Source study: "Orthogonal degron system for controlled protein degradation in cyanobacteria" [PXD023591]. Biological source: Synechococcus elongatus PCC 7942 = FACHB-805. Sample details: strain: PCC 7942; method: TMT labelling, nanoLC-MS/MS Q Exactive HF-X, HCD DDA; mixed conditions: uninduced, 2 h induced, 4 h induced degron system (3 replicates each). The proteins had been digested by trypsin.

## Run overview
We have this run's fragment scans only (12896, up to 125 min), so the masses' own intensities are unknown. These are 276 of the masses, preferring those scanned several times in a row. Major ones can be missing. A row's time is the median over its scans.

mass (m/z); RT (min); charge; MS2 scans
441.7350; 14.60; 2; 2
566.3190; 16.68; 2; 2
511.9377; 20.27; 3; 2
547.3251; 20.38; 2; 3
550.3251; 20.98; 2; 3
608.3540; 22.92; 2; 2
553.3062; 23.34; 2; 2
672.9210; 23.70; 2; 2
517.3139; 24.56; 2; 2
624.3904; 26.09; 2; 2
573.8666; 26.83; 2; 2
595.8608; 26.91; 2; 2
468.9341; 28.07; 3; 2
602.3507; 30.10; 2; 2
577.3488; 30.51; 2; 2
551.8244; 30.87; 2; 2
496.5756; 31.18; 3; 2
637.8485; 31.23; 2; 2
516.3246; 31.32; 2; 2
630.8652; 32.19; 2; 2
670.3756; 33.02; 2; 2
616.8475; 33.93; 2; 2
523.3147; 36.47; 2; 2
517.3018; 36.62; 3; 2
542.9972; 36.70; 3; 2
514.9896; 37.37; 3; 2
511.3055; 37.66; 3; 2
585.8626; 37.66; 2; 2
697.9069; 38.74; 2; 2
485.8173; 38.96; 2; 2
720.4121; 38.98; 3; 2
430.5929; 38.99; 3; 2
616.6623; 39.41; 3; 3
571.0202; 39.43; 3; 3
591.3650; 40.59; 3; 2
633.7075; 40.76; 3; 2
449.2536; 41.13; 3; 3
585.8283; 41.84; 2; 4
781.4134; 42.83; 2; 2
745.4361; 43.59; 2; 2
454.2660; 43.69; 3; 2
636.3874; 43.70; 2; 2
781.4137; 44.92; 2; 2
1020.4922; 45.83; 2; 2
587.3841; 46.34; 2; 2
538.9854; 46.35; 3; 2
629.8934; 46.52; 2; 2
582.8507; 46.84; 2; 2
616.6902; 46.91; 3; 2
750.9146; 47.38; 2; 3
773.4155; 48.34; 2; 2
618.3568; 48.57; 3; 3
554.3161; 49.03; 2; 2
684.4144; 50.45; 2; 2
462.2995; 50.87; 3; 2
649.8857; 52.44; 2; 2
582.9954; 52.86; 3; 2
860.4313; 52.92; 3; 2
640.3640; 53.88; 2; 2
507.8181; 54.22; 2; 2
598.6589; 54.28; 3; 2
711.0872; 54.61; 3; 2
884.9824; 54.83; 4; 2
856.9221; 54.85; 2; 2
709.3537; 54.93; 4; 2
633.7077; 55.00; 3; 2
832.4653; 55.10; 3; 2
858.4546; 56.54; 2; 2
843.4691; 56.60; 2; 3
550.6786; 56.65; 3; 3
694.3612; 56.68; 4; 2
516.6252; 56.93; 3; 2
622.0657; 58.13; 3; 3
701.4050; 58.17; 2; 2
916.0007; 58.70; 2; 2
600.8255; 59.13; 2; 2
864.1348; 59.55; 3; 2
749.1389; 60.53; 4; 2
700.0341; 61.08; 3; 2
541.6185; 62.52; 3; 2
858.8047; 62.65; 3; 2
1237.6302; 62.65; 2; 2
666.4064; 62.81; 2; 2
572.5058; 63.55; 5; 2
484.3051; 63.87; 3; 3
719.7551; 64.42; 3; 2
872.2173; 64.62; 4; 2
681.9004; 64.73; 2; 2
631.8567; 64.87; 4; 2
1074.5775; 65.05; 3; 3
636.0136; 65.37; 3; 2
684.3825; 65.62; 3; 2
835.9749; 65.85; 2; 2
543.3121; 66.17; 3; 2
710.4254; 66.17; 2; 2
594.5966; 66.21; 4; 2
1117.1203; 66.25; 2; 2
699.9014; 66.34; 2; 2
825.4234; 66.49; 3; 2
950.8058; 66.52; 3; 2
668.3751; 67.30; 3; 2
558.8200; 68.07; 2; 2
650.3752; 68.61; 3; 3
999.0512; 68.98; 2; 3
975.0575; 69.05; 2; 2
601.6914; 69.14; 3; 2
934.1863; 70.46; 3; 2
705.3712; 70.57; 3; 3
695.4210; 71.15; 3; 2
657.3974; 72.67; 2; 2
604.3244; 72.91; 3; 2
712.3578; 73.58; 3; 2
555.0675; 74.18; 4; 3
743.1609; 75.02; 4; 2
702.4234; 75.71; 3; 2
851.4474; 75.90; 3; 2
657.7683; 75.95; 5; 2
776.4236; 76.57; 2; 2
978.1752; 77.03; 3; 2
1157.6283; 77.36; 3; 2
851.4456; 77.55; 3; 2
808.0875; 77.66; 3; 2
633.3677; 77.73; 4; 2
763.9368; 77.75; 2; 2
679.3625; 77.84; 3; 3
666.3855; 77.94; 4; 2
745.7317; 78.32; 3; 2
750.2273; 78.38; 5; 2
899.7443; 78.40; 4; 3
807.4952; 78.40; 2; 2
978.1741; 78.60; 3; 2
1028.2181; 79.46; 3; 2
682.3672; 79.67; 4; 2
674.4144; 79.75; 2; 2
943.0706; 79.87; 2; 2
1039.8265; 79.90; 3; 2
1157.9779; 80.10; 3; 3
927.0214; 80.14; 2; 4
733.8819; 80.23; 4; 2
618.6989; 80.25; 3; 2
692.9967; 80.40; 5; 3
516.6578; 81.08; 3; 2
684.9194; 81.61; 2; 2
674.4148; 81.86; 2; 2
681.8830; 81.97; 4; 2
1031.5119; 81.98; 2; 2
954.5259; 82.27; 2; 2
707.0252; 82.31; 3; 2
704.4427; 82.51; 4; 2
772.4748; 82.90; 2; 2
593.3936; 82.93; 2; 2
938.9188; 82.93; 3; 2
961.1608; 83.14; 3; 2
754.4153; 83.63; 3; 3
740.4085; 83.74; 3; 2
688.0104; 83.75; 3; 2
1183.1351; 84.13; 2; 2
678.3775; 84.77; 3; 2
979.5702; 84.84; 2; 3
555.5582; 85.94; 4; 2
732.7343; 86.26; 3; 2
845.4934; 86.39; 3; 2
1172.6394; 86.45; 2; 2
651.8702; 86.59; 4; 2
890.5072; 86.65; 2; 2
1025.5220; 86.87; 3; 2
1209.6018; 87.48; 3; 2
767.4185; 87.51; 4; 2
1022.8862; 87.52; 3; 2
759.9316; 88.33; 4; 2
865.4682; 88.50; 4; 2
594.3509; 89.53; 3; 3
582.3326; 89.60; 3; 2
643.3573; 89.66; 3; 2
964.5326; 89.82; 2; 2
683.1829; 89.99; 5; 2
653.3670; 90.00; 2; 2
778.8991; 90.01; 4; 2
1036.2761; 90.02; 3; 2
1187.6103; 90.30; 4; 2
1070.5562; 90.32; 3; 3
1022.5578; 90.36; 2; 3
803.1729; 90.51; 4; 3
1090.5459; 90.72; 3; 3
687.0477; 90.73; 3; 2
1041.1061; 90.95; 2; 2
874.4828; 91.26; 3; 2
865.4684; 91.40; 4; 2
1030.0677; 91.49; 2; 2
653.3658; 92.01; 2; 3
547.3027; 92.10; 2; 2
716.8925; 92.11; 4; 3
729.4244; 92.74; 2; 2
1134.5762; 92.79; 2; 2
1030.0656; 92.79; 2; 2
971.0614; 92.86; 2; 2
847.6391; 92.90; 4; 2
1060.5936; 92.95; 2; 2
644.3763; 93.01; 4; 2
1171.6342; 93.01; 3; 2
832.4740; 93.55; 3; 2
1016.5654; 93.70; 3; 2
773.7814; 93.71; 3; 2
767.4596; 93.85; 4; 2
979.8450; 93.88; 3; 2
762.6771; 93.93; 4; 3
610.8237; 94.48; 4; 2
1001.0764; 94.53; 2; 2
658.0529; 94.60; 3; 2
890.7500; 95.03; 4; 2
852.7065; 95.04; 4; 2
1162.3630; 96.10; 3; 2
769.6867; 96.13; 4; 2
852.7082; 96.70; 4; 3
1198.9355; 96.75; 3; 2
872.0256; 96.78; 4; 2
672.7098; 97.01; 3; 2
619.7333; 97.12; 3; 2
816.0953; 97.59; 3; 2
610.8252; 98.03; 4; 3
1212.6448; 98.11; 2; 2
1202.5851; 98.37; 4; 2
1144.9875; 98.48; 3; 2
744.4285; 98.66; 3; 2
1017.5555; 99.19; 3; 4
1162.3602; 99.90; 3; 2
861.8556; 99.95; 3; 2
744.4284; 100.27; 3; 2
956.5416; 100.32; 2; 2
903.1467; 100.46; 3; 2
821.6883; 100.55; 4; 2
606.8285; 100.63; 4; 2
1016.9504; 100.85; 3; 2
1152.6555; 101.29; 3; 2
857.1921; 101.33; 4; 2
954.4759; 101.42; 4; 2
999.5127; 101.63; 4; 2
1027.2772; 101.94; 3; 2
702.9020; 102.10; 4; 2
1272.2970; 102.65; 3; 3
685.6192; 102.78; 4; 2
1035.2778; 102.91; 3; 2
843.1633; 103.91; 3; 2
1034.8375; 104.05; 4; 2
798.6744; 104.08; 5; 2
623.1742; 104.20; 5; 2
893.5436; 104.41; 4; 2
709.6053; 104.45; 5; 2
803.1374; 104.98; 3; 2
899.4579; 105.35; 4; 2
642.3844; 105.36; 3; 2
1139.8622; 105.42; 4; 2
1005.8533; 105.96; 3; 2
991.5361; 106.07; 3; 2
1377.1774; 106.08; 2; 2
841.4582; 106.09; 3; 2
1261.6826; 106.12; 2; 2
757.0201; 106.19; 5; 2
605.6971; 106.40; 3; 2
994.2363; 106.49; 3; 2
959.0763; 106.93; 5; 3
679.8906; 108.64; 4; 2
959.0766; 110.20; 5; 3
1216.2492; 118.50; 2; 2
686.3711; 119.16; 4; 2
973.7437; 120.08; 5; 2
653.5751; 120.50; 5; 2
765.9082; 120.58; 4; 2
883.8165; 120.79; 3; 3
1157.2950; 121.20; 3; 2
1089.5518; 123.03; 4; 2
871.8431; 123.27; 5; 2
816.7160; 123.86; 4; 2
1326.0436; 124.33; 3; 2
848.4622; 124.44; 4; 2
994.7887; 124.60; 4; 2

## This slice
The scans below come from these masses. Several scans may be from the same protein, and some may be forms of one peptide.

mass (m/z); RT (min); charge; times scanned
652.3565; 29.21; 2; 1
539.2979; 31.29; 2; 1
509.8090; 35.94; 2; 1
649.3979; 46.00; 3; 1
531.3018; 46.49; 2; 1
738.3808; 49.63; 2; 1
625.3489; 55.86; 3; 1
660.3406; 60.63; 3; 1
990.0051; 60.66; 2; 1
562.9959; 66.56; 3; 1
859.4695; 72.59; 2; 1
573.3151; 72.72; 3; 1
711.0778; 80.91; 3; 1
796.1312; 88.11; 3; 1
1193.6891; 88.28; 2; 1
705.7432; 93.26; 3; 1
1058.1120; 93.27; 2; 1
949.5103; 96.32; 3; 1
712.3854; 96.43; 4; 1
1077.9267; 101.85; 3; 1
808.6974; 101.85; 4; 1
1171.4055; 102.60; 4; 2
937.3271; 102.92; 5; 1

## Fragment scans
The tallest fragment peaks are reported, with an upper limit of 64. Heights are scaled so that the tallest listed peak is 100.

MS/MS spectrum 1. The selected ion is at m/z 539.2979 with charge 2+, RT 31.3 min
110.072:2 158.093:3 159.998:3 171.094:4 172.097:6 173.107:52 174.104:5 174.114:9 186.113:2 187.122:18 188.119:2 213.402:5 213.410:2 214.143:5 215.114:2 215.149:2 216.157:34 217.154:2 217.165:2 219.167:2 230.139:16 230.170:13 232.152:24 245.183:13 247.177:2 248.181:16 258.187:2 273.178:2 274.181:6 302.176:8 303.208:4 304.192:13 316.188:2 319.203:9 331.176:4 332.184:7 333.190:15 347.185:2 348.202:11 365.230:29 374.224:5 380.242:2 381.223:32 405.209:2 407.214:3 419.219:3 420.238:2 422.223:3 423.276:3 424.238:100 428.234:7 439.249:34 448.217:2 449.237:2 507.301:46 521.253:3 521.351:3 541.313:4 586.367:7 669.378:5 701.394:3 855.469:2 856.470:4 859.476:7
Labelled peaks: y(1)-NH3 at 158.09 | y(2)-NH3 at 215.11 | cleaved tag at 230.17 | b(2)-CH4SO at 428.23 | parent-CH4SO 2+ at 507.30 | y(5) at 586.37 | b(4)-CH4SO at 669.38 | y(6) at 701.39
Best candidate: [+229.1629]-M[+15.9949]DIQLGR
Assignment confidence: highly likely
Source protein: IMP dehydrogenase related 2 (Synpcc7942_1831, Q31M58)

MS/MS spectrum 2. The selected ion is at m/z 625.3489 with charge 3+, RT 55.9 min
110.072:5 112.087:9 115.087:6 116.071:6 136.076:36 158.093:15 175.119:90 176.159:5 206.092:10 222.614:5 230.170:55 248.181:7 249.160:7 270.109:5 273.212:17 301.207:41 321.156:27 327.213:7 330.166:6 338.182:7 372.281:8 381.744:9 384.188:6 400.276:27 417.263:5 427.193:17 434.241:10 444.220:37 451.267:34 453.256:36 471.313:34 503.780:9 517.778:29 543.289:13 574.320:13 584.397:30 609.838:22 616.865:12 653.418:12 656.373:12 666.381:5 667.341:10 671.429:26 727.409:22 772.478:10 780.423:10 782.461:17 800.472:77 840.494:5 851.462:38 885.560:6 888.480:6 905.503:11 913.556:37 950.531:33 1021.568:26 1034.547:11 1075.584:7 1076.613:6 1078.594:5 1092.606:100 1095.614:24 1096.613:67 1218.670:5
Labelled peaks: Imm-R-NH3 at 112.09 | Imm-Y at 136.08 | y(1)-NH3 at 158.09 | y(1) at 175.12 | y(4) 2+ at 222.61 | cleaved tag at 230.17 | internal PGD at 270.11 | y(4)-NH3 at 427.19 | y(4) at 444.22 | b(6) 2+ at 453.26 | b(7) 2+ at 517.78 | y(5) at 543.29 | b(8) 2+ at 574.32 | b(9) 2+ at 609.84 | y(6) at 656.37 | b(10) 2+ at 666.38 | y(7) at 727.41 | y(8) at 840.49 | b(6)-NH3 at 888.48 | b(6) at 905.50 | b(7) at 1034.55 | b(9) at 1218.67
Best candidate: [+229.1629]-RAYGIDEIALVPGDR
Assignment confidence: almost certain
Source protein: IMP dehydrogenase related 2 (Synpcc7942_1831, Q31M58)
Probably co-isolated: [+229.1629]-AVALSELYR, charge 2, m/z 625.87; its peaks: y(2) at 338.18 | b(2) at 400.28 | y(3) at 451.27 | b(3) at 471.31 | b(4) at 584.40 | y(5) at 667.34 | b(5) at 671.43 | y(6) at 780.42 | b(6) at 800.47 | y(7) at 851.46 | b(7) at 913.56 | y(8) at 950.53 | b(8) at 1076.61

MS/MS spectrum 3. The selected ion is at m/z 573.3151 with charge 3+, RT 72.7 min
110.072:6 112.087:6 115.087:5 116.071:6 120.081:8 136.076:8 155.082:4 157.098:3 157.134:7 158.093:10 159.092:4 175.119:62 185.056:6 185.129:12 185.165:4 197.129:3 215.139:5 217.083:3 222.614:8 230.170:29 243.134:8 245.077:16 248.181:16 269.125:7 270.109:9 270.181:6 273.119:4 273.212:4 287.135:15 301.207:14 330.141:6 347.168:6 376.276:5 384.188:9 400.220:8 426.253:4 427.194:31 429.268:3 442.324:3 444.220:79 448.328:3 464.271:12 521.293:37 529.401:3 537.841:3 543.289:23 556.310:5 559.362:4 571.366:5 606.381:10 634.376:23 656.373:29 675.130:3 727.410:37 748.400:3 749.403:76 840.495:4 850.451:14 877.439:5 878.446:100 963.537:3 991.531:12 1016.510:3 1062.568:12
Relative to scan 2, this peptide measures about 156.10 Da lighter. The peaks in common include scan 2's y(1), y(4), y(4) 2+, y(5), y(6), y(7) and y(8). Shifted by that mass: that scan's b(6) to 749.40 (b(5) here), b(7) to 878.45 (b(6) here), b(9) to 1062.57 (b(8) here).
Labelled peaks: Imm-R-NH3 at 112.09 | Imm-Y at 136.08 | internal PG at 155.08 | internal IA-CO at 157.13 | y(1)-NH3 at 158.09 | y(1) at 175.12 | internal IA at 185.13 | internal VP at 197.13 | internal EI-CO at 215.14 | internal DE-CO at 217.08 | y(4) 2+ at 222.61 | cleaved tag at 230.17 | internal EI at 243.13 | internal DE at 245.08 | internal PGD at 270.11 | y(2)-NH3 at 273.12 | a(1) at 273.21 | b(1) at 301.21 | y(3)-NH3 at 330.14 | y(3) at 347.17 | y(4)-NH3 at 427.19 | y(4) at 444.22 | b(2) at 464.27 | b(3) at 521.29 | y(5) at 543.29 | a(4) at 606.38 | b(4) at 634.38 | y(6) at 656.37 | y(7) at 727.41 | b(5) at 749.40 | y(8) at 840.50 | a(6) at 850.45 | b(6) at 878.45 | a(7) at 963.54 | b(7) at 991.53 | b(8) at 1062.57
Best candidate: [+229.1629]-AYGIDEIALVPGDR
Assignment confidence: almost certain
Source protein: IMP dehydrogenase related 2 (Synpcc7942_1831, Q31M58)

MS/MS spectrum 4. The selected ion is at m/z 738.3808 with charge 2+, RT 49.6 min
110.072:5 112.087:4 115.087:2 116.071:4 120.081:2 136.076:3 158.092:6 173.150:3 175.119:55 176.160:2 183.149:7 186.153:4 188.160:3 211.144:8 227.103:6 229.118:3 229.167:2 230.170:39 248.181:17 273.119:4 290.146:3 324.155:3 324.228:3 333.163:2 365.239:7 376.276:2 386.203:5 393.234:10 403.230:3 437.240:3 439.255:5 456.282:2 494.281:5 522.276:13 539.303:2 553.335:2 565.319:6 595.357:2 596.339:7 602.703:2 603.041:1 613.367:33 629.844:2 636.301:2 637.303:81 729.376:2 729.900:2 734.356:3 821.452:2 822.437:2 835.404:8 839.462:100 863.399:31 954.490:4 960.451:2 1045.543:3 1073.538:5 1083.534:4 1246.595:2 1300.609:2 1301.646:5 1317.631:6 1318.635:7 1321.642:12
Labelled peaks: Imm-R-NH3 at 112.09 | Imm-Y at 136.08 | y(1)-NH3 at 158.09 | y(1) at 175.12 | internal PI-CO at 183.15 | internal PI at 211.14 | internal PE at 227.10 | internal LD at 229.12 | cleaved tag at 230.17 | y(2)-NH3 at 273.12 | y(2) at 290.15 | internal PEP at 324.16 | internal PIL at 324.23 | a(1) at 365.24 | y(3)-NH3 at 386.20 | b(1) at 393.23 | y(3) at 403.23 | internal PEPI at 437.24 | internal PILD at 439.26 | a(2) at 494.28 | b(2) at 522.28 | y(5)-H2O at 595.36 | y(5)-NH3 at 596.34 | y(5) at 613.37 | b(3) at 637.30 | parent-H2O 2+ at 729.38 | b(4) at 734.36 | y(7)-H2O at 821.45 | y(7)-NH3 at 822.44 | a(5) at 835.40 | y(7) at 839.46 | b(5) at 863.40 | y(8) at 954.49 | b(6) at 960.45 | a(7) at 1045.54 | b(7) at 1073.54 | y(9) at 1083.53 | b(9) at 1301.65
Best candidate: [+229.1629]-YEDPEPILDR
Assignment confidence: almost certain
Source protein: IMP dehydrogenase related 2 (Synpcc7942_1831, Q31M58)

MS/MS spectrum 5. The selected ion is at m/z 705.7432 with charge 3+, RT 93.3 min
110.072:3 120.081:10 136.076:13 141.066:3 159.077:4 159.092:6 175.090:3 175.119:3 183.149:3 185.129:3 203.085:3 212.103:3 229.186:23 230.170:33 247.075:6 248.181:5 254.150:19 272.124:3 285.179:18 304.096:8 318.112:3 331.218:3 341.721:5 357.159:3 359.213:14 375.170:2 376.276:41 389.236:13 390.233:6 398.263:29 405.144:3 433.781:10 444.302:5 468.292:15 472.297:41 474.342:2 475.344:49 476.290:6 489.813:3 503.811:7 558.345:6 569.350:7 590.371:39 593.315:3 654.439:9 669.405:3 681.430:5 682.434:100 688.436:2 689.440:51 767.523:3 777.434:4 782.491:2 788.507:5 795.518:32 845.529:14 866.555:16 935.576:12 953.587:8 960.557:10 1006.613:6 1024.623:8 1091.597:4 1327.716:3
Labelled peaks: internal AS-H2O at 141.07 | internal AS at 159.08 | internal AM-CO at 175.09 | internal LA at 185.13 | internal AM at 203.09 | cleaved tag at 230.17 | internal MD at 247.08 | internal DGV at 272.12 | internal MDG at 304.10 | internal AMD at 318.11 | a(1) at 331.22 | b(1) at 359.21 | y(1) at 376.28 | internal SAMD at 405.14 | a(2) at 444.30 | b(2) at 472.30 | y(2) at 475.34 | b(3) at 569.35 | y(3) at 590.37 | a(4) at 654.44 | b(4) at 682.43 | y(4) at 689.44 | a(5) at 767.52 | y(5) at 788.51 | b(5) at 795.52 | y(6) at 845.53 | b(6) at 866.56 | b(7)-H2O at 935.58 | b(7) at 953.59 | y(7) at 960.56 | b(8)-H2O at 1006.61 | b(8) at 1024.62 | y(8) at 1091.60 | b(11) at 1327.72
Best candidate: [+229.1629]-EIPILASAMDGVVDVK[+229.1629]
Assignment confidence: almost certain
Source protein: IMP dehydrogenase related 2 (Synpcc7942_1831, Q31M58)

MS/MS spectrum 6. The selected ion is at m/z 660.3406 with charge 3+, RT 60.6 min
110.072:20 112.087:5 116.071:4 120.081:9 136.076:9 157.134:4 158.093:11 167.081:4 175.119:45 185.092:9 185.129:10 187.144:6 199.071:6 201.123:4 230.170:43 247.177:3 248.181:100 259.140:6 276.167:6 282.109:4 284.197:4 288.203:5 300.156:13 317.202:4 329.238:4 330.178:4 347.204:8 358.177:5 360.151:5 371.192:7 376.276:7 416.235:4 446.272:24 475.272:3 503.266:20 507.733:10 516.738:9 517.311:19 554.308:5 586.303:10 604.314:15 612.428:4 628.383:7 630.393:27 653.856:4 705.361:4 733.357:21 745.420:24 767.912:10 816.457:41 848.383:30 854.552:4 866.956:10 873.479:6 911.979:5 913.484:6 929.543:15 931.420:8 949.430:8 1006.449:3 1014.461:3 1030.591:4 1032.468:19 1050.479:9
Labelled peaks: Imm-R-NH3 at 112.09 | internal IA-CO at 157.13 | y(1)-NH3 at 158.09 | y(1) at 175.12 | internal IA at 185.13 | cleaved tag at 230.17 | y(2)-NH3 at 259.14 | y(2) at 276.17 | internal LAV at 284.20 | internal IAD at 300.16 | b(1) at 317.20 | y(3)-NH3 at 330.18 | y(3) at 347.20 | internal ADLA at 371.19 | y(4) at 446.27 | a(3) at 475.27 | b(3) at 503.27 | y(5) at 517.31 | b(4)-H2O at 586.30 | b(4) at 604.31 | y(6) at 630.39 | a(5) at 705.36 | b(5) at 733.36 | y(7) at 745.42 | y(8) at 816.46 | b(6) at 848.38 | y(9) at 929.54 | b(7)-H2O at 931.42 | b(7) at 949.43 | y(10) at 1030.59 | b(8)-H2O at 1032.47 | b(8) at 1050.48
Best candidate: [+229.1629]-SGETEDTTIADLAVATR
Assignment confidence: almost certain
Source protein: Enolase (eno, Q31QJ8)

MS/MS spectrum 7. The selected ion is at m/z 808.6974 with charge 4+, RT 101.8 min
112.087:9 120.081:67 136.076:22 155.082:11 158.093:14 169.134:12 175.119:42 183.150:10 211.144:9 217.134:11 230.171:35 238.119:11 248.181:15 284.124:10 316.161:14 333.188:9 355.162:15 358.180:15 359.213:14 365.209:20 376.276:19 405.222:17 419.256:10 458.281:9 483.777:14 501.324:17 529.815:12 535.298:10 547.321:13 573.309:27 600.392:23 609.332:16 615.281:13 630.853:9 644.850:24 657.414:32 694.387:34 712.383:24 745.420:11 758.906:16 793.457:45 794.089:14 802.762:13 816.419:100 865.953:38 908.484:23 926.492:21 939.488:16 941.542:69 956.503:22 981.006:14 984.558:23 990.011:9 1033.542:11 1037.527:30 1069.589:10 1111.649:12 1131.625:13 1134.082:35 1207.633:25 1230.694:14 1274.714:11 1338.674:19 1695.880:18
Labelled peaks: Imm-R-NH3 at 112.09 | Imm-F at 120.08 | Imm-Y at 136.08 | y(1)-NH3 at 158.09 | y(1) at 175.12 | cleaved tag at 230.17 | internal PLM[+15.9949] at 358.18 | b(3) at 501.32 | y(10)-H2O 2+ at 547.32 | b(4) at 600.39 | internal PLM[+15.9949]QE at 615.28 | b(5) at 657.41 | y(6) at 745.42 | y(8) at 941.54 | b(8) at 984.56 | y(10) at 1111.65 | b(9) at 1131.63 | b(10) at 1230.69 | y(11) at 1274.71
Best candidate: [+229.1629]-IASVGPTEFVPLM[+15.9949]QELYAVPVQESLIR
Assignment confidence: highly likely
Source protein: IMP dehydrogenase related 2 (Synpcc7942_1831, Q31M58)
Probably co-isolated: [+229.1629]-EVDRPFLMAVEDVFTITGR, charge 3, m/z 808.77; its peaks: y(3) at 333.19 | b(2) at 458.28 | b(3) at 573.31 | y(6) at 694.39 | y(7) at 793.46 | y(8) at 908.48 | y(9) at 1037.53 | y(11) at 1207.63 | y(12) at 1338.67 | y(15) at 1695.88

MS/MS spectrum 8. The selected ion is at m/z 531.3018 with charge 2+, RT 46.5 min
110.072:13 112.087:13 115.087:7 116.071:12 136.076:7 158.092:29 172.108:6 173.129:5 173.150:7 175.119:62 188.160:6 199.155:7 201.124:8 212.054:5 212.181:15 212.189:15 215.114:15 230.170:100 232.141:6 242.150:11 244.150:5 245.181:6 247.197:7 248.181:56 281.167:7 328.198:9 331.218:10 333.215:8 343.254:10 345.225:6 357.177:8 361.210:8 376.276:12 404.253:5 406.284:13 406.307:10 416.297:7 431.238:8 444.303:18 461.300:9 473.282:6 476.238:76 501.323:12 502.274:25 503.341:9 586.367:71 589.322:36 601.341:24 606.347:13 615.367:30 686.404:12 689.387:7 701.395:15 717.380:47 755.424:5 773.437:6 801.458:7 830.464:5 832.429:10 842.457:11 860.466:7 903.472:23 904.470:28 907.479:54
Labelled peaks: Imm-R-NH3 at 112.09 | y(1)-NH3 at 158.09 | y(1) at 175.12 | y(2)-NH3 at 215.11 | cleaved tag at 230.17 | y(2) at 232.14 | y(3)-NH3 at 328.20 | a(1) at 333.22 | y(3) at 345.23 | internal DIQ at 357.18 | b(1) at 361.21 | y(4) at 473.28 | b(2) at 476.24 | y(5) at 586.37 | b(3) at 589.32 | a(4) at 689.39 | y(6) at 701.40 | b(4) at 717.38 | b(5) at 830.46
Best candidate: [+229.1629]-MDIQLGR
Assignment confidence: almost certain
Source protein: IMP dehydrogenase related 2 (Synpcc7942_1831, Q31M58)

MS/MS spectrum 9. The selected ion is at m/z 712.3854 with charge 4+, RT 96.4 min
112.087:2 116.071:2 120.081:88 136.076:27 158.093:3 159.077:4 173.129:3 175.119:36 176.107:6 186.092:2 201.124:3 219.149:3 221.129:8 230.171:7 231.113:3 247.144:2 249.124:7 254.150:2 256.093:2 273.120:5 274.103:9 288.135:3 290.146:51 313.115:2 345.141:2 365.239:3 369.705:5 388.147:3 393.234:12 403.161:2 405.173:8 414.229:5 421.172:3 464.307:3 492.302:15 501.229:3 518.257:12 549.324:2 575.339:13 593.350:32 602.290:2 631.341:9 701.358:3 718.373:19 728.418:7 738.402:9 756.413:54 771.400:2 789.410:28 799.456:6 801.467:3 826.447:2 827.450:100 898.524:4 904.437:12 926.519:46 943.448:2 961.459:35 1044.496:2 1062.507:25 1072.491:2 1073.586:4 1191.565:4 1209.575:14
Labelled peaks: Imm-R-NH3 at 112.09 | Imm-F at 120.08 | y(1)-NH3 at 158.09 | y(1) at 175.12 | cleaved tag at 230.17 | y(2)-NH3 at 273.12 | y(2) at 290.15 | y(5) at 602.29 | y(6) at 701.36 | b(5) at 801.47 | y(10) at 1191.57
Best candidate: [+229.1629]-TLTQQLGSTVQLVGDDLFVTNPDR
Assignment confidence: highly likely
Source protein: Enolase (eno, Q31QJ8)
Probably co-isolated: [+229.1629]-YVTYAVFTGDASILDDR, charge 3, m/z 712.37; its peaks: y(3) at 405.17 | b(2) at 492.30 | y(4) at 518.26 | b(3) at 593.35 | y(5) at 631.34 | y(6) at 718.37 | b(4) at 756.41 | y(7) at 789.41 | b(5) at 827.45 | y(8) at 904.44 | b(6) at 926.52 | y(9) at 961.46 | y(10) at 1062.51 | b(7) at 1073.59 | y(11) at 1209.58

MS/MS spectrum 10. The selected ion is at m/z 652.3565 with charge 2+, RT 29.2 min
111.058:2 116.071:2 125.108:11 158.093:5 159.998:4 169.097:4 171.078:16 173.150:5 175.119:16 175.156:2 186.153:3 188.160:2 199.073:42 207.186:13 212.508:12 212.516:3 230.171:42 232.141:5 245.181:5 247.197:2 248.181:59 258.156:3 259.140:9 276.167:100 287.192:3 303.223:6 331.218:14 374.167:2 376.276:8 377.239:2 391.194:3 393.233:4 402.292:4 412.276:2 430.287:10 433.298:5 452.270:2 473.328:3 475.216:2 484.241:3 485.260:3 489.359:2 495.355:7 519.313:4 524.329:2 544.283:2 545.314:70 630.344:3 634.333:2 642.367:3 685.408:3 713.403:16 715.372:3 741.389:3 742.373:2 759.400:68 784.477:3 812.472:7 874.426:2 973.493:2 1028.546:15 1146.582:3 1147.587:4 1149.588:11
Labelled peaks: y(1)-NH3 at 158.09 | internal PA at 169.10 | y(1) at 175.12 | cleaved tag at 230.17 | y(2)-H2O at 258.16 | y(2)-NH3 at 259.14 | y(2) at 276.17 | a(1) at 303.22 | b(1) at 331.22 | y(3)-NH3 at 374.17 | y(3) at 391.19 | a(2) at 402.29 | b(2)-H2O at 412.28 | b(2) at 430.29 | y(4)-NH3 at 475.22 | internal PAVTD at 484.24 | b(3) at 545.31 | b(4) at 642.37 | a(5) at 685.41 | b(5) at 713.40 | y(7)-H2O at 741.39 | y(7)-NH3 at 742.37 | y(7) at 759.40 | a(6) at 784.48 | b(6) at 812.47 | y(8) at 874.43 | y(9) at 973.49 | b(8) at 1028.55
Best candidate: [+229.1629]-TVDPAVTDTR
Assignment confidence: almost certain
Source protein: IMP dehydrogenase related 2 (Synpcc7942_1831, Q31M58)

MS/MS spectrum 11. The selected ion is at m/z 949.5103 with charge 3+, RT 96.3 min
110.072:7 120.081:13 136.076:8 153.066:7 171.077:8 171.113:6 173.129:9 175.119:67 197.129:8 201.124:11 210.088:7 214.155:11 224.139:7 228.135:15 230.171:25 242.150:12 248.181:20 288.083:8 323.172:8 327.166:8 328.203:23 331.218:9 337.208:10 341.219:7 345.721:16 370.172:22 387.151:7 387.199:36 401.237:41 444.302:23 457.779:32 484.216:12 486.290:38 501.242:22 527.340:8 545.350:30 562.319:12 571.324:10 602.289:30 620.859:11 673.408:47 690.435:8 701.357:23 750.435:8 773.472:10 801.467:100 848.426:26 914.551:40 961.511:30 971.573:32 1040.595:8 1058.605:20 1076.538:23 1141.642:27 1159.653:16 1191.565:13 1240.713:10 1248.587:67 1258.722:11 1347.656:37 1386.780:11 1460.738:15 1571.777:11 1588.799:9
The same neutral mass as scan 9, in a different charge state and at about the same time. The peaks in common include scan 9's b(5), y(1), y(5), y(6) and y(10).
Labelled peaks: Imm-F at 120.08 | internal LG at 171.11 | internal TV-CO at 173.13 | y(1) at 175.12 | internal TV at 201.12 | internal QL-CO at 214.16 | internal VQ at 228.14 | cleaved tag at 230.17 | internal QL at 242.15 | internal GDD at 288.08 | b(1) at 331.22 | internal VQL at 341.22 | y(3)-NH3 at 370.17 | internal VGDD at 387.15 | y(3) at 387.20 | b(2) at 444.30 | y(4)-NH3 at 484.22 | y(4) at 501.24 | b(3)-H2O at 527.34 | b(3) at 545.35 | y(5) at 602.29 | b(4) at 673.41 | y(6) at 701.36 | a(5) at 773.47 | b(5) at 801.47 | y(7) at 848.43 | b(6) at 914.55 | y(8) at 961.51 | b(7) at 971.57 | b(8)-H2O at 1040.60 | b(8) at 1058.61 | y(9) at 1076.54 | b(9)-H2O at 1141.64 | b(9) at 1159.65 | y(10) at 1191.57 | b(10)-H2O at 1240.71 | y(11) at 1248.59 | b(10) at 1258.72 | y(12) at 1347.66 | b(11) at 1386.78 | y(13) at 1460.74 | y(14)-NH3 at 1571.78 | y(14) at 1588.80
Best candidate: [+229.1629]-TLTQQLGSTVQLVGDDLFVTNPDR
Assignment confidence: almost certain
Source protein: Enolase (eno, Q31QJ8)

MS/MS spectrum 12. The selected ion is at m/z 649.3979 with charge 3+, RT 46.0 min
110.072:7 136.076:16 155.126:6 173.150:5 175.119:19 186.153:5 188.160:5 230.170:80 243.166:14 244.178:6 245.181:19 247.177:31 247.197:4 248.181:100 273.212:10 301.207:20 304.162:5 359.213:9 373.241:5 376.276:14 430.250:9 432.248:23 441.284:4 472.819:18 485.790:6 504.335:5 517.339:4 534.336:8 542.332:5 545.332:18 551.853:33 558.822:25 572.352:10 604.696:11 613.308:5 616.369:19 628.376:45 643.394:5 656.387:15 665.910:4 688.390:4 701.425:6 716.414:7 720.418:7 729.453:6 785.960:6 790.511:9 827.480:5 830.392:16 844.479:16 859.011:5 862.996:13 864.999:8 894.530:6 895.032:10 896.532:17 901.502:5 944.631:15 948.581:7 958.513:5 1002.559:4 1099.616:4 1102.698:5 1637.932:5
Labelled peaks: cleaved tag at 230.17 | a(1) at 273.21 | b(1) at 301.21 | y(1) at 376.28 | b(2) at 432.25 | y(4) 2+ at 472.82 | a(3) at 517.34 | b(3) at 545.33 | y(6) 2+ at 551.85 | b(4) at 616.37 | parent-H2O 3+ at 643.39 | y(8) 2+ at 665.91 | y(9) 2+ at 701.43 | b(5) at 729.45 | b(11) 2+ at 785.96 | b(6) at 844.48 | b(7) at 901.50 | y(4) at 944.63 | b(8) at 1002.56 | y(6) at 1102.70
Best candidate: [+229.1629]-AMIALDGTPNK[+229.1629]K[+229.1629]
Assignment confidence: almost certain
Source protein: Enolase (eno, Q31QJ8)

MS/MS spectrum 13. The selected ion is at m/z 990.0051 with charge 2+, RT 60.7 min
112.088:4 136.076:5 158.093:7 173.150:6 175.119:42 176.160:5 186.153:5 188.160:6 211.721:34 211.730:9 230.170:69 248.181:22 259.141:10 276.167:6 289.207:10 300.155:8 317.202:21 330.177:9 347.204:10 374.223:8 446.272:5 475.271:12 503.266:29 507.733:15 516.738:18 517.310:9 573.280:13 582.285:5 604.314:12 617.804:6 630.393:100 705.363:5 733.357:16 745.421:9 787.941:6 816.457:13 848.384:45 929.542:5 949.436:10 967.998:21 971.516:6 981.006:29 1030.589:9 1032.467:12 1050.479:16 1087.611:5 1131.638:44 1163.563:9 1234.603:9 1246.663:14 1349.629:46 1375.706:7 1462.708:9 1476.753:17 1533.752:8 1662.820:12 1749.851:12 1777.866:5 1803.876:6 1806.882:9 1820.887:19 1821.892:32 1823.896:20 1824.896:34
The same neutral mass as scan 6, at another charge and at about the same time. Recurring here: that scan's y(3), y(4), y(5), y(6), y(7), y(8), y(9) and y(10).
Labelled peaks: Imm-R-NH3 at 112.09 | y(1)-NH3 at 158.09 | y(1) at 175.12 | cleaved tag at 230.17 | y(2)-NH3 at 259.14 | y(2) at 276.17 | a(1) at 289.21 | internal IAD at 300.16 | b(1) at 317.20 | y(3)-NH3 at 330.18 | y(3) at 347.20 | b(2) at 374.22 | y(4) at 446.27 | a(3) at 475.27 | b(3) at 503.27 | y(5) at 517.31 | b(4) at 604.31 | y(6) at 630.39 | a(5) at 705.36 | b(5) at 733.36 | y(7) at 745.42 | y(8) at 816.46 | b(6) at 848.38 | y(9) at 929.54 | b(7) at 949.44 | parent-H2O 2+ at 981.01 | y(10) at 1030.59 | b(8)-H2O at 1032.47 | b(8) at 1050.48 | y(11) at 1131.64 | b(9) at 1163.56 | b(10) at 1234.60 | y(12) at 1246.66 | b(11) at 1349.63 | y(13) at 1375.71 | b(12) at 1462.71 | y(14) at 1476.75 | b(13) at 1533.75 | y(16) at 1662.82
Best candidate: [+229.1629]-SGETEDTTIADLAVATR
Assignment confidence: almost certain
Source protein: Enolase (eno, Q31QJ8)

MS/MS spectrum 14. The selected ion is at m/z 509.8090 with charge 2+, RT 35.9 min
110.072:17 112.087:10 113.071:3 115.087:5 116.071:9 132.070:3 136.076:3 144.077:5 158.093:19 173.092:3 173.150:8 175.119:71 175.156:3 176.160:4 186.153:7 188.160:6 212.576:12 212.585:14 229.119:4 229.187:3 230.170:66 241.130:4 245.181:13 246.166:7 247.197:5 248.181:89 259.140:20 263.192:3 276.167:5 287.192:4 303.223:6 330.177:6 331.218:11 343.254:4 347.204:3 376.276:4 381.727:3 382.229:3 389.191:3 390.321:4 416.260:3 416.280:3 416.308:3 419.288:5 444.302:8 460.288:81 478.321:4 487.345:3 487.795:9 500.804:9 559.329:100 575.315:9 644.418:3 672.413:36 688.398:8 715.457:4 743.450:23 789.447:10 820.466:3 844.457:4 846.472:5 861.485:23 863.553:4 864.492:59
Labelled peaks: Imm-R-NH3 at 112.09 | y(1)-NH3 at 158.09 | internal AT at 173.09 | y(1) at 175.12 | internal ID at 229.12 | cleaved tag at 230.17 | y(2)-NH3 at 259.14 | y(2) at 276.17 | a(1) at 303.22 | y(3)-NH3 at 330.18 | b(1) at 331.22 | y(3) at 347.20 | a(2) at 416.31 | b(2) at 444.30 | y(4) at 460.29 | parent-H2O 2+ at 500.80 | b(3) at 559.33 | y(5) at 575.32 | a(4) at 644.42 | b(4) at 672.41 | y(6) at 688.40 | a(5) at 715.46 | b(5) at 743.45
Best candidate: [+229.1629]-TIDLATR
Assignment confidence: almost certain
Source protein: Enolase (eno, Q31QJ8)

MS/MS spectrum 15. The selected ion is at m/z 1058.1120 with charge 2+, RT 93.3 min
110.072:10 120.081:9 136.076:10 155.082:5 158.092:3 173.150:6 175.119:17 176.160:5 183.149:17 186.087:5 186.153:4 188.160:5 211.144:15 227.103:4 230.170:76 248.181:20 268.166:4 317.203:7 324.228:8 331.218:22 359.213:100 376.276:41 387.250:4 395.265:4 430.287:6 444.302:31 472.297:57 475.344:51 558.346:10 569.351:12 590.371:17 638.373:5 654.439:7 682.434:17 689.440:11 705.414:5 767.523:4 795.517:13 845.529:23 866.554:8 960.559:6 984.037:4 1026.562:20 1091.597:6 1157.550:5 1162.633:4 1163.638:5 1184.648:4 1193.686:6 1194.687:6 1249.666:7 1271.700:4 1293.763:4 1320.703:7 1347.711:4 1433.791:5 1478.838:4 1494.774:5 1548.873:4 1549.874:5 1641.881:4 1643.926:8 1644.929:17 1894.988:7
Same neutral mass as scan 5, at another charge and at about the same time. Shared peaks include scan 5's b(6), y(1), y(2), y(3), y(4), y(6), y(7) and y(8).
Labelled peaks: internal IP-CO at 183.15 | internal IP at 211.14 | cleaved tag at 230.17 | internal IPI at 324.23 | a(1) at 331.22 | b(1) at 359.21 | y(1) at 376.28 | internal PILA at 395.27 | a(2) at 444.30 | b(2) at 472.30 | y(2) at 475.34 | b(3) at 569.35 | y(3) at 590.37 | a(4) at 654.44 | b(4) at 682.43 | y(4) at 689.44 | a(5) at 767.52 | b(5) at 795.52 | y(6) at 845.53 | b(6) at 866.55 | y(7) at 960.56 | y(8) at 1091.60 | y(9) at 1162.63 | y(9) 13C at 1163.64 | y(10) at 1249.67 | y(11) at 1320.70 | y(12) at 1433.79 | y(14) at 1643.93
Best candidate: [+229.1629]-EIPILASAMDGVVDVK[+229.1629]
Assignment confidence: almost certain
Source protein: IMP dehydrogenase related 2 (Synpcc7942_1831, Q31M58)

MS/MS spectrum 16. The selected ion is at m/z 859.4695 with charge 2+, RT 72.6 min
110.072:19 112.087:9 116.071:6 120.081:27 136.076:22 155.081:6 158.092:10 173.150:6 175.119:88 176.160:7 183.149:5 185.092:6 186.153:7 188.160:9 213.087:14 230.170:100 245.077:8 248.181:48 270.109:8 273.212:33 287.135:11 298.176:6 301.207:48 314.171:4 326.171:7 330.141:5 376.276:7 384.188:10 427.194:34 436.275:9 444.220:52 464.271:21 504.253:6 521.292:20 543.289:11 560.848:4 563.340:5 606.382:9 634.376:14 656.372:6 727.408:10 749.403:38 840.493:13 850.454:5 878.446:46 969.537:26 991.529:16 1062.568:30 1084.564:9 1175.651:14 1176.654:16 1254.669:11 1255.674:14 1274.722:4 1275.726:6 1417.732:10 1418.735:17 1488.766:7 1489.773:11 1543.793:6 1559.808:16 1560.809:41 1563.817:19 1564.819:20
The same neutral mass as scan 3, in a different charge state and at about the same time. The peaks in common include scan 3's b(7), b(8), y(1), y(4), y(5), y(6), y(7) and y(8).
Labelled peaks: Imm-R-NH3 at 112.09 | Imm-Y at 136.08 | internal PG at 155.08 | y(1)-NH3 at 158.09 | y(1) at 175.12 | cleaved tag at 230.17 | internal DE at 245.08 | internal PGD at 270.11 | a(1) at 273.21 | b(1) at 301.21 | internal EIA at 314.17 | y(3)-NH3 at 330.14 | y(4)-NH3 at 427.19 | a(2) at 436.28 | y(4) at 444.22 | b(2) at 464.27 | b(3) at 521.29 | y(5) at 543.29 | a(4) at 606.38 | b(4) at 634.38 | y(6) at 656.37 | y(7) at 727.41 | b(5) at 749.40 | y(8) at 840.49 | a(6) at 850.45 | b(6) at 878.45 | y(9) at 969.54 | b(7) at 991.53 | b(8) at 1062.57 | y(10) at 1084.56 | b(9) at 1175.65 | b(9) 13C at 1176.65 | y(12) at 1254.67 | y(12) 13C at 1255.67 | b(10) at 1274.72 | b(10) 13C at 1275.73 | y(13) at 1417.73
Best candidate: [+229.1629]-AYGIDEIALVPGDR
Assignment confidence: almost certain
Source protein: IMP dehydrogenase related 2 (Synpcc7942_1831, Q31M58)

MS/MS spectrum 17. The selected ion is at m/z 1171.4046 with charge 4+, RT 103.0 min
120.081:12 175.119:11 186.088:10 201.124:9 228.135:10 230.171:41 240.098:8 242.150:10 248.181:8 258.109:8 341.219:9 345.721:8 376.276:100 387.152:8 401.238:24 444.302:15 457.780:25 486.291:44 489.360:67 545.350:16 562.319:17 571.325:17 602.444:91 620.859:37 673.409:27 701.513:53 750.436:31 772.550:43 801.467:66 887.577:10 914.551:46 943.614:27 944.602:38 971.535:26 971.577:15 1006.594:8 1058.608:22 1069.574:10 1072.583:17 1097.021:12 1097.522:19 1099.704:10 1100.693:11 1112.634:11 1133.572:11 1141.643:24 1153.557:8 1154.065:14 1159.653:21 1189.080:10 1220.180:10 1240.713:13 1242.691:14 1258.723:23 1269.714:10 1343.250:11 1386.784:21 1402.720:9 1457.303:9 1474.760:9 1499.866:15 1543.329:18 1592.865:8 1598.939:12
Compared with scan 11, this peptide measures about 1836.08 Da heavier. The peaks in common include that scan's b(4), b(5), b(6), b(7), b(8), b(9), b(10) and b(11).
Labelled peaks: Imm-F at 120.08 | internal QG at 186.09 | internal TV at 201.12 | internal VQ at 228.14 | cleaved tag at 230.17 | internal EQ-H2O at 240.10 | internal QL at 242.15 | internal EQ at 258.11 | internal VQL at 341.22 | y(1) at 376.28 | internal VGDD at 387.15 | b(2) at 444.30 | y(2) at 489.36 | b(3) at 545.35 | y(3) at 602.44 | b(4) at 673.41 | y(4) at 701.51 | y(5) at 772.55 | b(5) at 801.47 | b(6) at 914.55 | y(7) at 943.61 | y(25) 3+ at 971.54 | b(7) at 971.58 | b(8) at 1058.61 | y(9) at 1099.70 | b(9)-H2O at 1141.64 | b(9) at 1159.65 | b(10)-H2O at 1240.71 | b(10) at 1258.72 | b(11) at 1386.78 | b(12) at 1499.87 | b(13) at 1598.94
Best candidate: [+229.1629]-TLTQQLGSTVQLVGDDLFVTNPDRLQSGIEQGVGNAVLIK[+229.1629]
Assignment confidence: almost certain
Source protein: Enolase (eno, Q31QJ8)

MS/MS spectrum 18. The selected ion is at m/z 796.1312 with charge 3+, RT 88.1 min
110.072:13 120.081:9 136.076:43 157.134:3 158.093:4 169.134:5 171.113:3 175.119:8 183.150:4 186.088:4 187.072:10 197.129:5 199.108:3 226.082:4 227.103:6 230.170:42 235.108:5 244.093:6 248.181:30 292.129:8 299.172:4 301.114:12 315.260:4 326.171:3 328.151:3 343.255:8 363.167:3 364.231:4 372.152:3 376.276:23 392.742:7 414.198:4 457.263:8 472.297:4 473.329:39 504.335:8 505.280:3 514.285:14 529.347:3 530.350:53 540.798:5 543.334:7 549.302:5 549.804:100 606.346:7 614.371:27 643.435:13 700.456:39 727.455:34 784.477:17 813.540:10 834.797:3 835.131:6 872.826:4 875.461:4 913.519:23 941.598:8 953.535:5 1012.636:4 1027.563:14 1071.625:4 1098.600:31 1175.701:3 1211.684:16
Labelled peaks: Imm-Y at 136.08 | internal NA-CO at 158.09 | internal LG at 171.11 | internal NA at 186.09 | internal GE at 187.07 | internal EN-H2O at 226.08 | cleaved tag at 230.17 | internal YA at 235.11 | internal EN at 244.09 | internal YAG at 292.13 | internal NAL at 299.17 | internal GEN at 301.11 | a(1) at 315.26 | b(1) at 343.26 | internal YAGA at 363.17 | internal GENA at 372.15 | y(1) at 376.28 | internal LGEN at 414.20 | b(2) at 472.30 | y(2) at 473.33 | y(3) at 530.35 | b(3) at 543.33 | b(4) at 614.37 | y(4) at 643.44 | y(5) at 700.46 | b(5) at 727.46 | b(6) at 784.48 | y(6) at 813.54 | b(7) at 913.52 | y(8) at 941.60 | y(9) at 1012.64 | b(8) at 1027.56 | b(9) at 1098.60 | y(10) at 1175.70 | b(10) at 1211.68
Best candidate: [+229.1629]-IEAALGENALYAGAIGLGPK[+229.1629]
Assignment confidence: almost certain
Source protein: Enolase (eno, Q31QJ8)

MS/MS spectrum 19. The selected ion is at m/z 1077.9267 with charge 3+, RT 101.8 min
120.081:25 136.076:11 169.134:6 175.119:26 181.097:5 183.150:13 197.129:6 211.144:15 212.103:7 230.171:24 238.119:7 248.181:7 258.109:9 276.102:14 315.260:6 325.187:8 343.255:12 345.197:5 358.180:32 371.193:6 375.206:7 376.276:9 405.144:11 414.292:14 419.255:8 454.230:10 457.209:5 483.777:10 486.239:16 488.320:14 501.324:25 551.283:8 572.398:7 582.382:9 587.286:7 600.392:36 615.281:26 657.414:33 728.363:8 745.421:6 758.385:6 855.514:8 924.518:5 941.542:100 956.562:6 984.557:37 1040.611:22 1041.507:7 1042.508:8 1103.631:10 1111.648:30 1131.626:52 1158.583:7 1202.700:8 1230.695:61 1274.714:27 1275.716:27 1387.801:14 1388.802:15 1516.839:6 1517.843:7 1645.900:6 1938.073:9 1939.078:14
Same neutral mass as scan 7, at another charge and at about the same time. Shared peaks include that scan's b(8), b(9), b(10), y(1), y(6), y(8), y(10) and y(11).
Labelled peaks: Imm-F at 120.08 | Imm-Y at 136.08 | internal VP-CO at 169.13 | y(1) at 175.12 | internal PL-CO at 183.15 | internal VP at 197.13 | internal PL at 211.14 | cleaved tag at 230.17 | internal QE at 258.11 | internal M[+15.9949]Q at 276.10 | a(1) at 315.26 | internal PVQ at 325.19 | b(1) at 343.26 | internal PLM[+15.9949] at 358.18 | internal QEL at 371.19 | internal M[+15.9949]QE at 405.14 | b(2) at 414.29 | internal PVQE at 454.23 | internal PLM[+15.9949]Q at 486.24 | y(4) at 488.32 | b(3) at 501.32 | a(4) at 572.40 | b(4)-H2O at 582.38 | b(4) at 600.39 | internal PLM[+15.9949]QE at 615.28 | b(5) at 657.41 | internal PLM[+15.9949]QEL at 728.36 | y(6) at 745.42 | b(7) at 855.51 | y(8)-NH3 at 924.52 | y(8) at 941.54 | a(8) at 956.56 | b(8) at 984.56 | y(9) at 1040.61 | a(9) at 1103.63 | y(10) at 1111.65 | b(9) at 1131.63 | a(10) at 1202.70 | b(10) at 1230.70 | y(11) at 1274.71 | y(11) 13C at 1275.72 | y(12) at 1387.80 | y(12) 13C at 1388.80 | y(13) at 1516.84 | y(13) 13C at 1517.84 | y(17)-CH4SO at 1938.07 | y(17)-CH4SO 13C at 1939.08
Best candidate: [+229.1629]-IASVGPTEFVPLM[+15.9949]QELYAVPVQESLIR
Assignment confidence: almost certain
Source protein: IMP dehydrogenase related 2 (Synpcc7942_1831, Q31M58)

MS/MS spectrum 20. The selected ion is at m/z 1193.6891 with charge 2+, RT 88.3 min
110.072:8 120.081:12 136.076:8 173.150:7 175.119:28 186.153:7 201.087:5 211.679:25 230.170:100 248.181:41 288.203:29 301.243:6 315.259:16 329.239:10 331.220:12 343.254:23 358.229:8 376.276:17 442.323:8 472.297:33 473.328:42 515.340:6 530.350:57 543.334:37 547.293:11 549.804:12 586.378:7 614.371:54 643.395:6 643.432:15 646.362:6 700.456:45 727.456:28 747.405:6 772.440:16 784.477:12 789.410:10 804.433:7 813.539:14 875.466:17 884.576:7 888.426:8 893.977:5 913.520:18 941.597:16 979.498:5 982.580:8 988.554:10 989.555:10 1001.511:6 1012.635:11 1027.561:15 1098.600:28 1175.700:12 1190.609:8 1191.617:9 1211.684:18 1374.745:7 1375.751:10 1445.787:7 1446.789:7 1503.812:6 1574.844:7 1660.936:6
Same neutral mass as scan 18, at another charge and at about the same time. The peaks in common include that scan's y(2), y(3), y(4), y(5), y(6), y(8), y(9) and y(10).
Labelled peaks: Imm-Y at 136.08 | internal EA at 201.09 | cleaved tag at 230.17 | a(1) at 315.26 | b(1) at 343.25 | y(1) at 376.28 | b(2) at 472.30 | y(2) at 473.33 | a(3) at 515.34 | y(3) at 530.35 | b(3) at 543.33 | a(4) at 586.38 | b(4) at 614.37 | y(4) at 643.43 | y(5) at 700.46 | b(5) at 727.46 | b(6) at 784.48 | y(6) at 813.54 | y(7) at 884.58 | b(7) at 913.52 | y(8) at 941.60 | y(9) at 1012.64 | b(8) at 1027.56 | b(9) at 1098.60 | y(10) at 1175.70 | b(10) at 1211.68 | b(11) at 1374.75 | b(11) 13C at 1375.75 | b(12) at 1445.79 | b(12) 13C at 1446.79
Best candidate: [+229.1629]-IEAALGENALYAGAIGLGPK[+229.1629]
Assignment confidence: almost certain
Source protein: Enolase (eno, Q31QJ8)

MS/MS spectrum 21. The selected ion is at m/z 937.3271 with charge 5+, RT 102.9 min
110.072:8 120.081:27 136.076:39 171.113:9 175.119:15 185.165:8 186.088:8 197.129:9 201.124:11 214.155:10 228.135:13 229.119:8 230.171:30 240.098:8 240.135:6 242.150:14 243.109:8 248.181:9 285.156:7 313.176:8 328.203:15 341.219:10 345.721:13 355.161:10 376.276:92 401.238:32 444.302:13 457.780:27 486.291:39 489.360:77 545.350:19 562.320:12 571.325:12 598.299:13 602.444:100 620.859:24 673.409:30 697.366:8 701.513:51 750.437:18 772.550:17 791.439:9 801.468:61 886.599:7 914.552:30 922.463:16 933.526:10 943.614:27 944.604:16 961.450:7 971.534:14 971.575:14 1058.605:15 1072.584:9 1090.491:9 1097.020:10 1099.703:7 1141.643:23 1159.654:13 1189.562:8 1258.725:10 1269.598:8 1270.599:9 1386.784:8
The same neutral mass as scan 17, at another charge and at about the same time. The peaks in common include that scan's y(1), y(2), y(3), y(4), y(5), y(7), y(9) and y(25) 3+.
Labelled peaks: Imm-F at 120.08 | internal LG at 171.11 | internal QG at 186.09 | internal TV at 201.12 | internal QL-CO at 214.16 | internal VQ at 228.14 | internal DL at 229.12 | cleaved tag at 230.17 | internal QL at 242.15 | internal GNA at 243.11 | internal QGV at 285.16 | internal VQL at 341.22 | y(1) at 376.28 | b(2) at 444.30 | y(2) at 489.36 | b(3) at 545.35 | y(3) at 602.44 | b(4) at 673.41 | internal PDRLQS at 697.37 | y(4) at 701.51 | y(5) at 772.55 | b(5) at 801.47 | y(6) at 886.60 | b(6) at 914.55 | y(7) at 943.61 | y(25) 3+ at 971.53 | b(7) at 971.58 | b(8) at 1058.61 | y(9) at 1099.70 | b(9)-H2O at 1141.64 | b(9) at 1159.65 | b(10) at 1258.73 | b(11) at 1386.78
Best candidate: [+229.1629]-TLTQQLGSTVQLVGDDLFVTNPDRLQSGIEQGVGNAVLIK[+229.1629]
Assignment confidence: highly likely
Source protein: Enolase (eno, Q31QJ8)

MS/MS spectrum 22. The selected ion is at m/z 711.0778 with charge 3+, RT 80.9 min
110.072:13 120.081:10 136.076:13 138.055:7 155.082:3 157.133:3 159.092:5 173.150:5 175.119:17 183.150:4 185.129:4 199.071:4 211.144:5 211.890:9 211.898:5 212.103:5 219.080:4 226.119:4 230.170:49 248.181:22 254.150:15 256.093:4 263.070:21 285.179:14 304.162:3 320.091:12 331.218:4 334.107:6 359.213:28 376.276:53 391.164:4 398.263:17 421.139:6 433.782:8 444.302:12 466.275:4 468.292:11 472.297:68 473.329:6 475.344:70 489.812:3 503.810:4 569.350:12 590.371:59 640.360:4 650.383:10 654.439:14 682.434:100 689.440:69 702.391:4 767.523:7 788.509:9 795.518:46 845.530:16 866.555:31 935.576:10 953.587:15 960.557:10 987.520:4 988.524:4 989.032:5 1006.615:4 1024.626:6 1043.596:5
Compared with scan 15, the neutral mass is about 16.00 Da heavier. The peaks in common include that scan's b(5), b(6), y(1), y(2), y(3), y(4), y(6) and y(7).
Labelled peaks: internal LA-CO at 157.13 | internal IP-CO at 183.15 | internal LA at 185.13 | internal IP at 211.14 | internal AM[+15.9949] at 219.08 | cleaved tag at 230.17 | internal M[+15.9949]D at 263.07 | internal M[+15.9949]DG at 320.09 | a(1) at 331.22 | internal AM[+15.9949]D at 334.11 | b(1) at 359.21 | y(1) at 376.28 | internal SAM[+15.9949]D at 421.14 | a(2) at 444.30 | b(2) at 472.30 | y(2) at 475.34 | b(3) at 569.35 | y(3) at 590.37 | a(4) at 654.44 | b(4) at 682.43 | y(4) at 689.44 | a(5) at 767.52 | y(5) at 788.51 | b(5) at 795.52 | y(6) at 845.53 | b(6) at 866.56 | b(7)-H2O at 935.58 | b(7) at 953.59 | y(7) at 960.56 | b(8)-H2O at 1006.62 | b(8) at 1024.63 | y(8)-CH4SO at 1043.60
Best candidate: [+229.1629]-EIPILASAM[+15.9949]DGVVDVK[+229.1629]
Assignment confidence: almost certain
Source protein: IMP dehydrogenase related 2 (Synpcc7942_1831, Q31M58)

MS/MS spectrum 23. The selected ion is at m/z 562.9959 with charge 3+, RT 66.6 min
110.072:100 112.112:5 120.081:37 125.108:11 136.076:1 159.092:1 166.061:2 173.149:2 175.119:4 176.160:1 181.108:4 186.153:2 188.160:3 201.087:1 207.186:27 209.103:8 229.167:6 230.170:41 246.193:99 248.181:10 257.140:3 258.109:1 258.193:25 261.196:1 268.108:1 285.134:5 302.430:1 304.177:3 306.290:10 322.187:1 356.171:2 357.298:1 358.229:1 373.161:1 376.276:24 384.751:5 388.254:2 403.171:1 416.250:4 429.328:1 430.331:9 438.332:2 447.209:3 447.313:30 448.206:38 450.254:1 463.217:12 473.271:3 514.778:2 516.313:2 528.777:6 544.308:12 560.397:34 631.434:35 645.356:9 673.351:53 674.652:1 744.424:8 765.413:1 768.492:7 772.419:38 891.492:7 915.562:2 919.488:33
Labelled peaks: Imm-H at 110.07 | Imm-F at 120.08 | Imm-W at 159.09 | internal HA-CO at 181.11 | internal AE at 201.09 | internal HA at 209.10 | cleaved tag at 230.17 | internal FH-CO at 257.14 | internal GAE at 258.11 | internal FH at 285.13 | internal HAL at 322.19 | internal FHA at 356.17 | y(1) at 376.28 | y(5) 2+ at 384.75 | a(1) at 388.25 | b(1) at 416.25 | y(2) at 447.31 | b(2) at 473.27 | a(3) at 516.31 | b(7) 2+ at 528.78 | b(3) at 544.31 | y(3) at 560.40 | y(4) at 631.43 | a(4) at 645.36 | b(4) at 673.35 | a(5) at 744.42 | y(5) at 768.49 | b(5) at 772.42 | a(6) at 891.49 | y(6) at 915.56 | b(6) at 919.49
Best candidate: [+229.1629]-WGAEVFHALAK[+229.1629]
Assignment confidence: almost certain
Source protein: Enolase (eno, Q31QJ8)

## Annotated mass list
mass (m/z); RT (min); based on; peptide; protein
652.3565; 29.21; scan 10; [+229.1629]-TVDPAVTDTR; IMP dehydrogenase related 2 (Q31M58)
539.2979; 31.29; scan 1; [+229.1629]-M[+15.9949]DIQLGR; IMP dehydrogenase related 2 (Q31M58)
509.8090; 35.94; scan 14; [+229.1629]-TIDLATR; eno
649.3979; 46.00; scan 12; [+229.1629]-AMIALDGTPNK[+229.1629]K[+229.1629]; eno
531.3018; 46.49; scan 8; [+229.1629]-MDIQLGR; IMP dehydrogenase related 2 (Q31M58)
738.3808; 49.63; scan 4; [+229.1629]-YEDPEPILDR; IMP dehydrogenase related 2 (Q31M58)
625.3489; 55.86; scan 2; [+229.1629]-RAYGIDEIALVPGDR; IMP dehydrogenase related 2 (Q31M58)
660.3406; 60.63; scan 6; [+229.1629]-SGETEDTTIADLAVATR; eno
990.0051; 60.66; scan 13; [+229.1629]-SGETEDTTIADLAVATR; eno
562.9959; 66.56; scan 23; [+229.1629]-WGAEVFHALAK[+229.1629]; eno
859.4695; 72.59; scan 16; [+229.1629]-AYGIDEIALVPGDR; IMP dehydrogenase related 2 (Q31M58)
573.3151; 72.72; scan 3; [+229.1629]-AYGIDEIALVPGDR; IMP dehydrogenase related 2 (Q31M58)
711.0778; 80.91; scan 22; [+229.1629]-EIPILASAM[+15.9949]DGVVDVK[+229.1629]; IMP dehydrogenase related 2 (Q31M58)
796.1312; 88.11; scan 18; [+229.1629]-IEAALGENALYAGAIGLGPK[+229.1629]; eno
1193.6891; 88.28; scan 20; [+229.1629]-IEAALGENALYAGAIGLGPK[+229.1629]; eno
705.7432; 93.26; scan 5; [+229.1629]-EIPILASAMDGVVDVK[+229.1629]; IMP dehydrogenase related 2 (Q31M58)
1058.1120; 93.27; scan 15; [+229.1629]-EIPILASAMDGVVDVK[+229.1629]; IMP dehydrogenase related 2 (Q31M58)
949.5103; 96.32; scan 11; [+229.1629]-TLTQQLGSTVQLVGDDLFVTNPDR; eno
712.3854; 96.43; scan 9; [+229.1629]-TLTQQLGSTVQLVGDDLFVTNPDR; eno
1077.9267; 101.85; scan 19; [+229.1629]-IASVGPTEFVPLM[+15.9949]QELYAVPVQESLIR; IMP dehydrogenase related 2 (Q31M58)
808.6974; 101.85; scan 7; [+229.1629]-IASVGPTEFVPLM[+15.9949]QELYAVPVQESLIR; IMP dehydrogenase related 2 (Q31M58)
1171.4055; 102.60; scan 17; [+229.1629]-TLTQQLGSTVQLVGDDLFVTNPDRLQSGIEQGVGNAVLIK[+229.1629]; eno
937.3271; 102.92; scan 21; [+229.1629]-TLTQQLGSTVQLVGDDLFVTNPDRLQSGIEQGVGNAVLIK[+229.1629]; eno

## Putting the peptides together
- Scans 1, 2, 3, 4, 5, 7, 8, 10, 15, 16, 19 and 22: 7 peptides of IMP dehydrogenase related 2 (Synpcc7942_1831, Q31M58). These scans cover residues 1-7, 13-37, 46-61 and 84-120 of its 387 residues.
- Scans 6, 9, 11, 12, 13, 14, 17, 18, 20, 21 and 23: 7 peptides of Enolase (eno, Q31QJ8). These scans cover residues 97-108, 185-195, 300-339, 352-358, 369-385 and 409-428 of its 430 residues.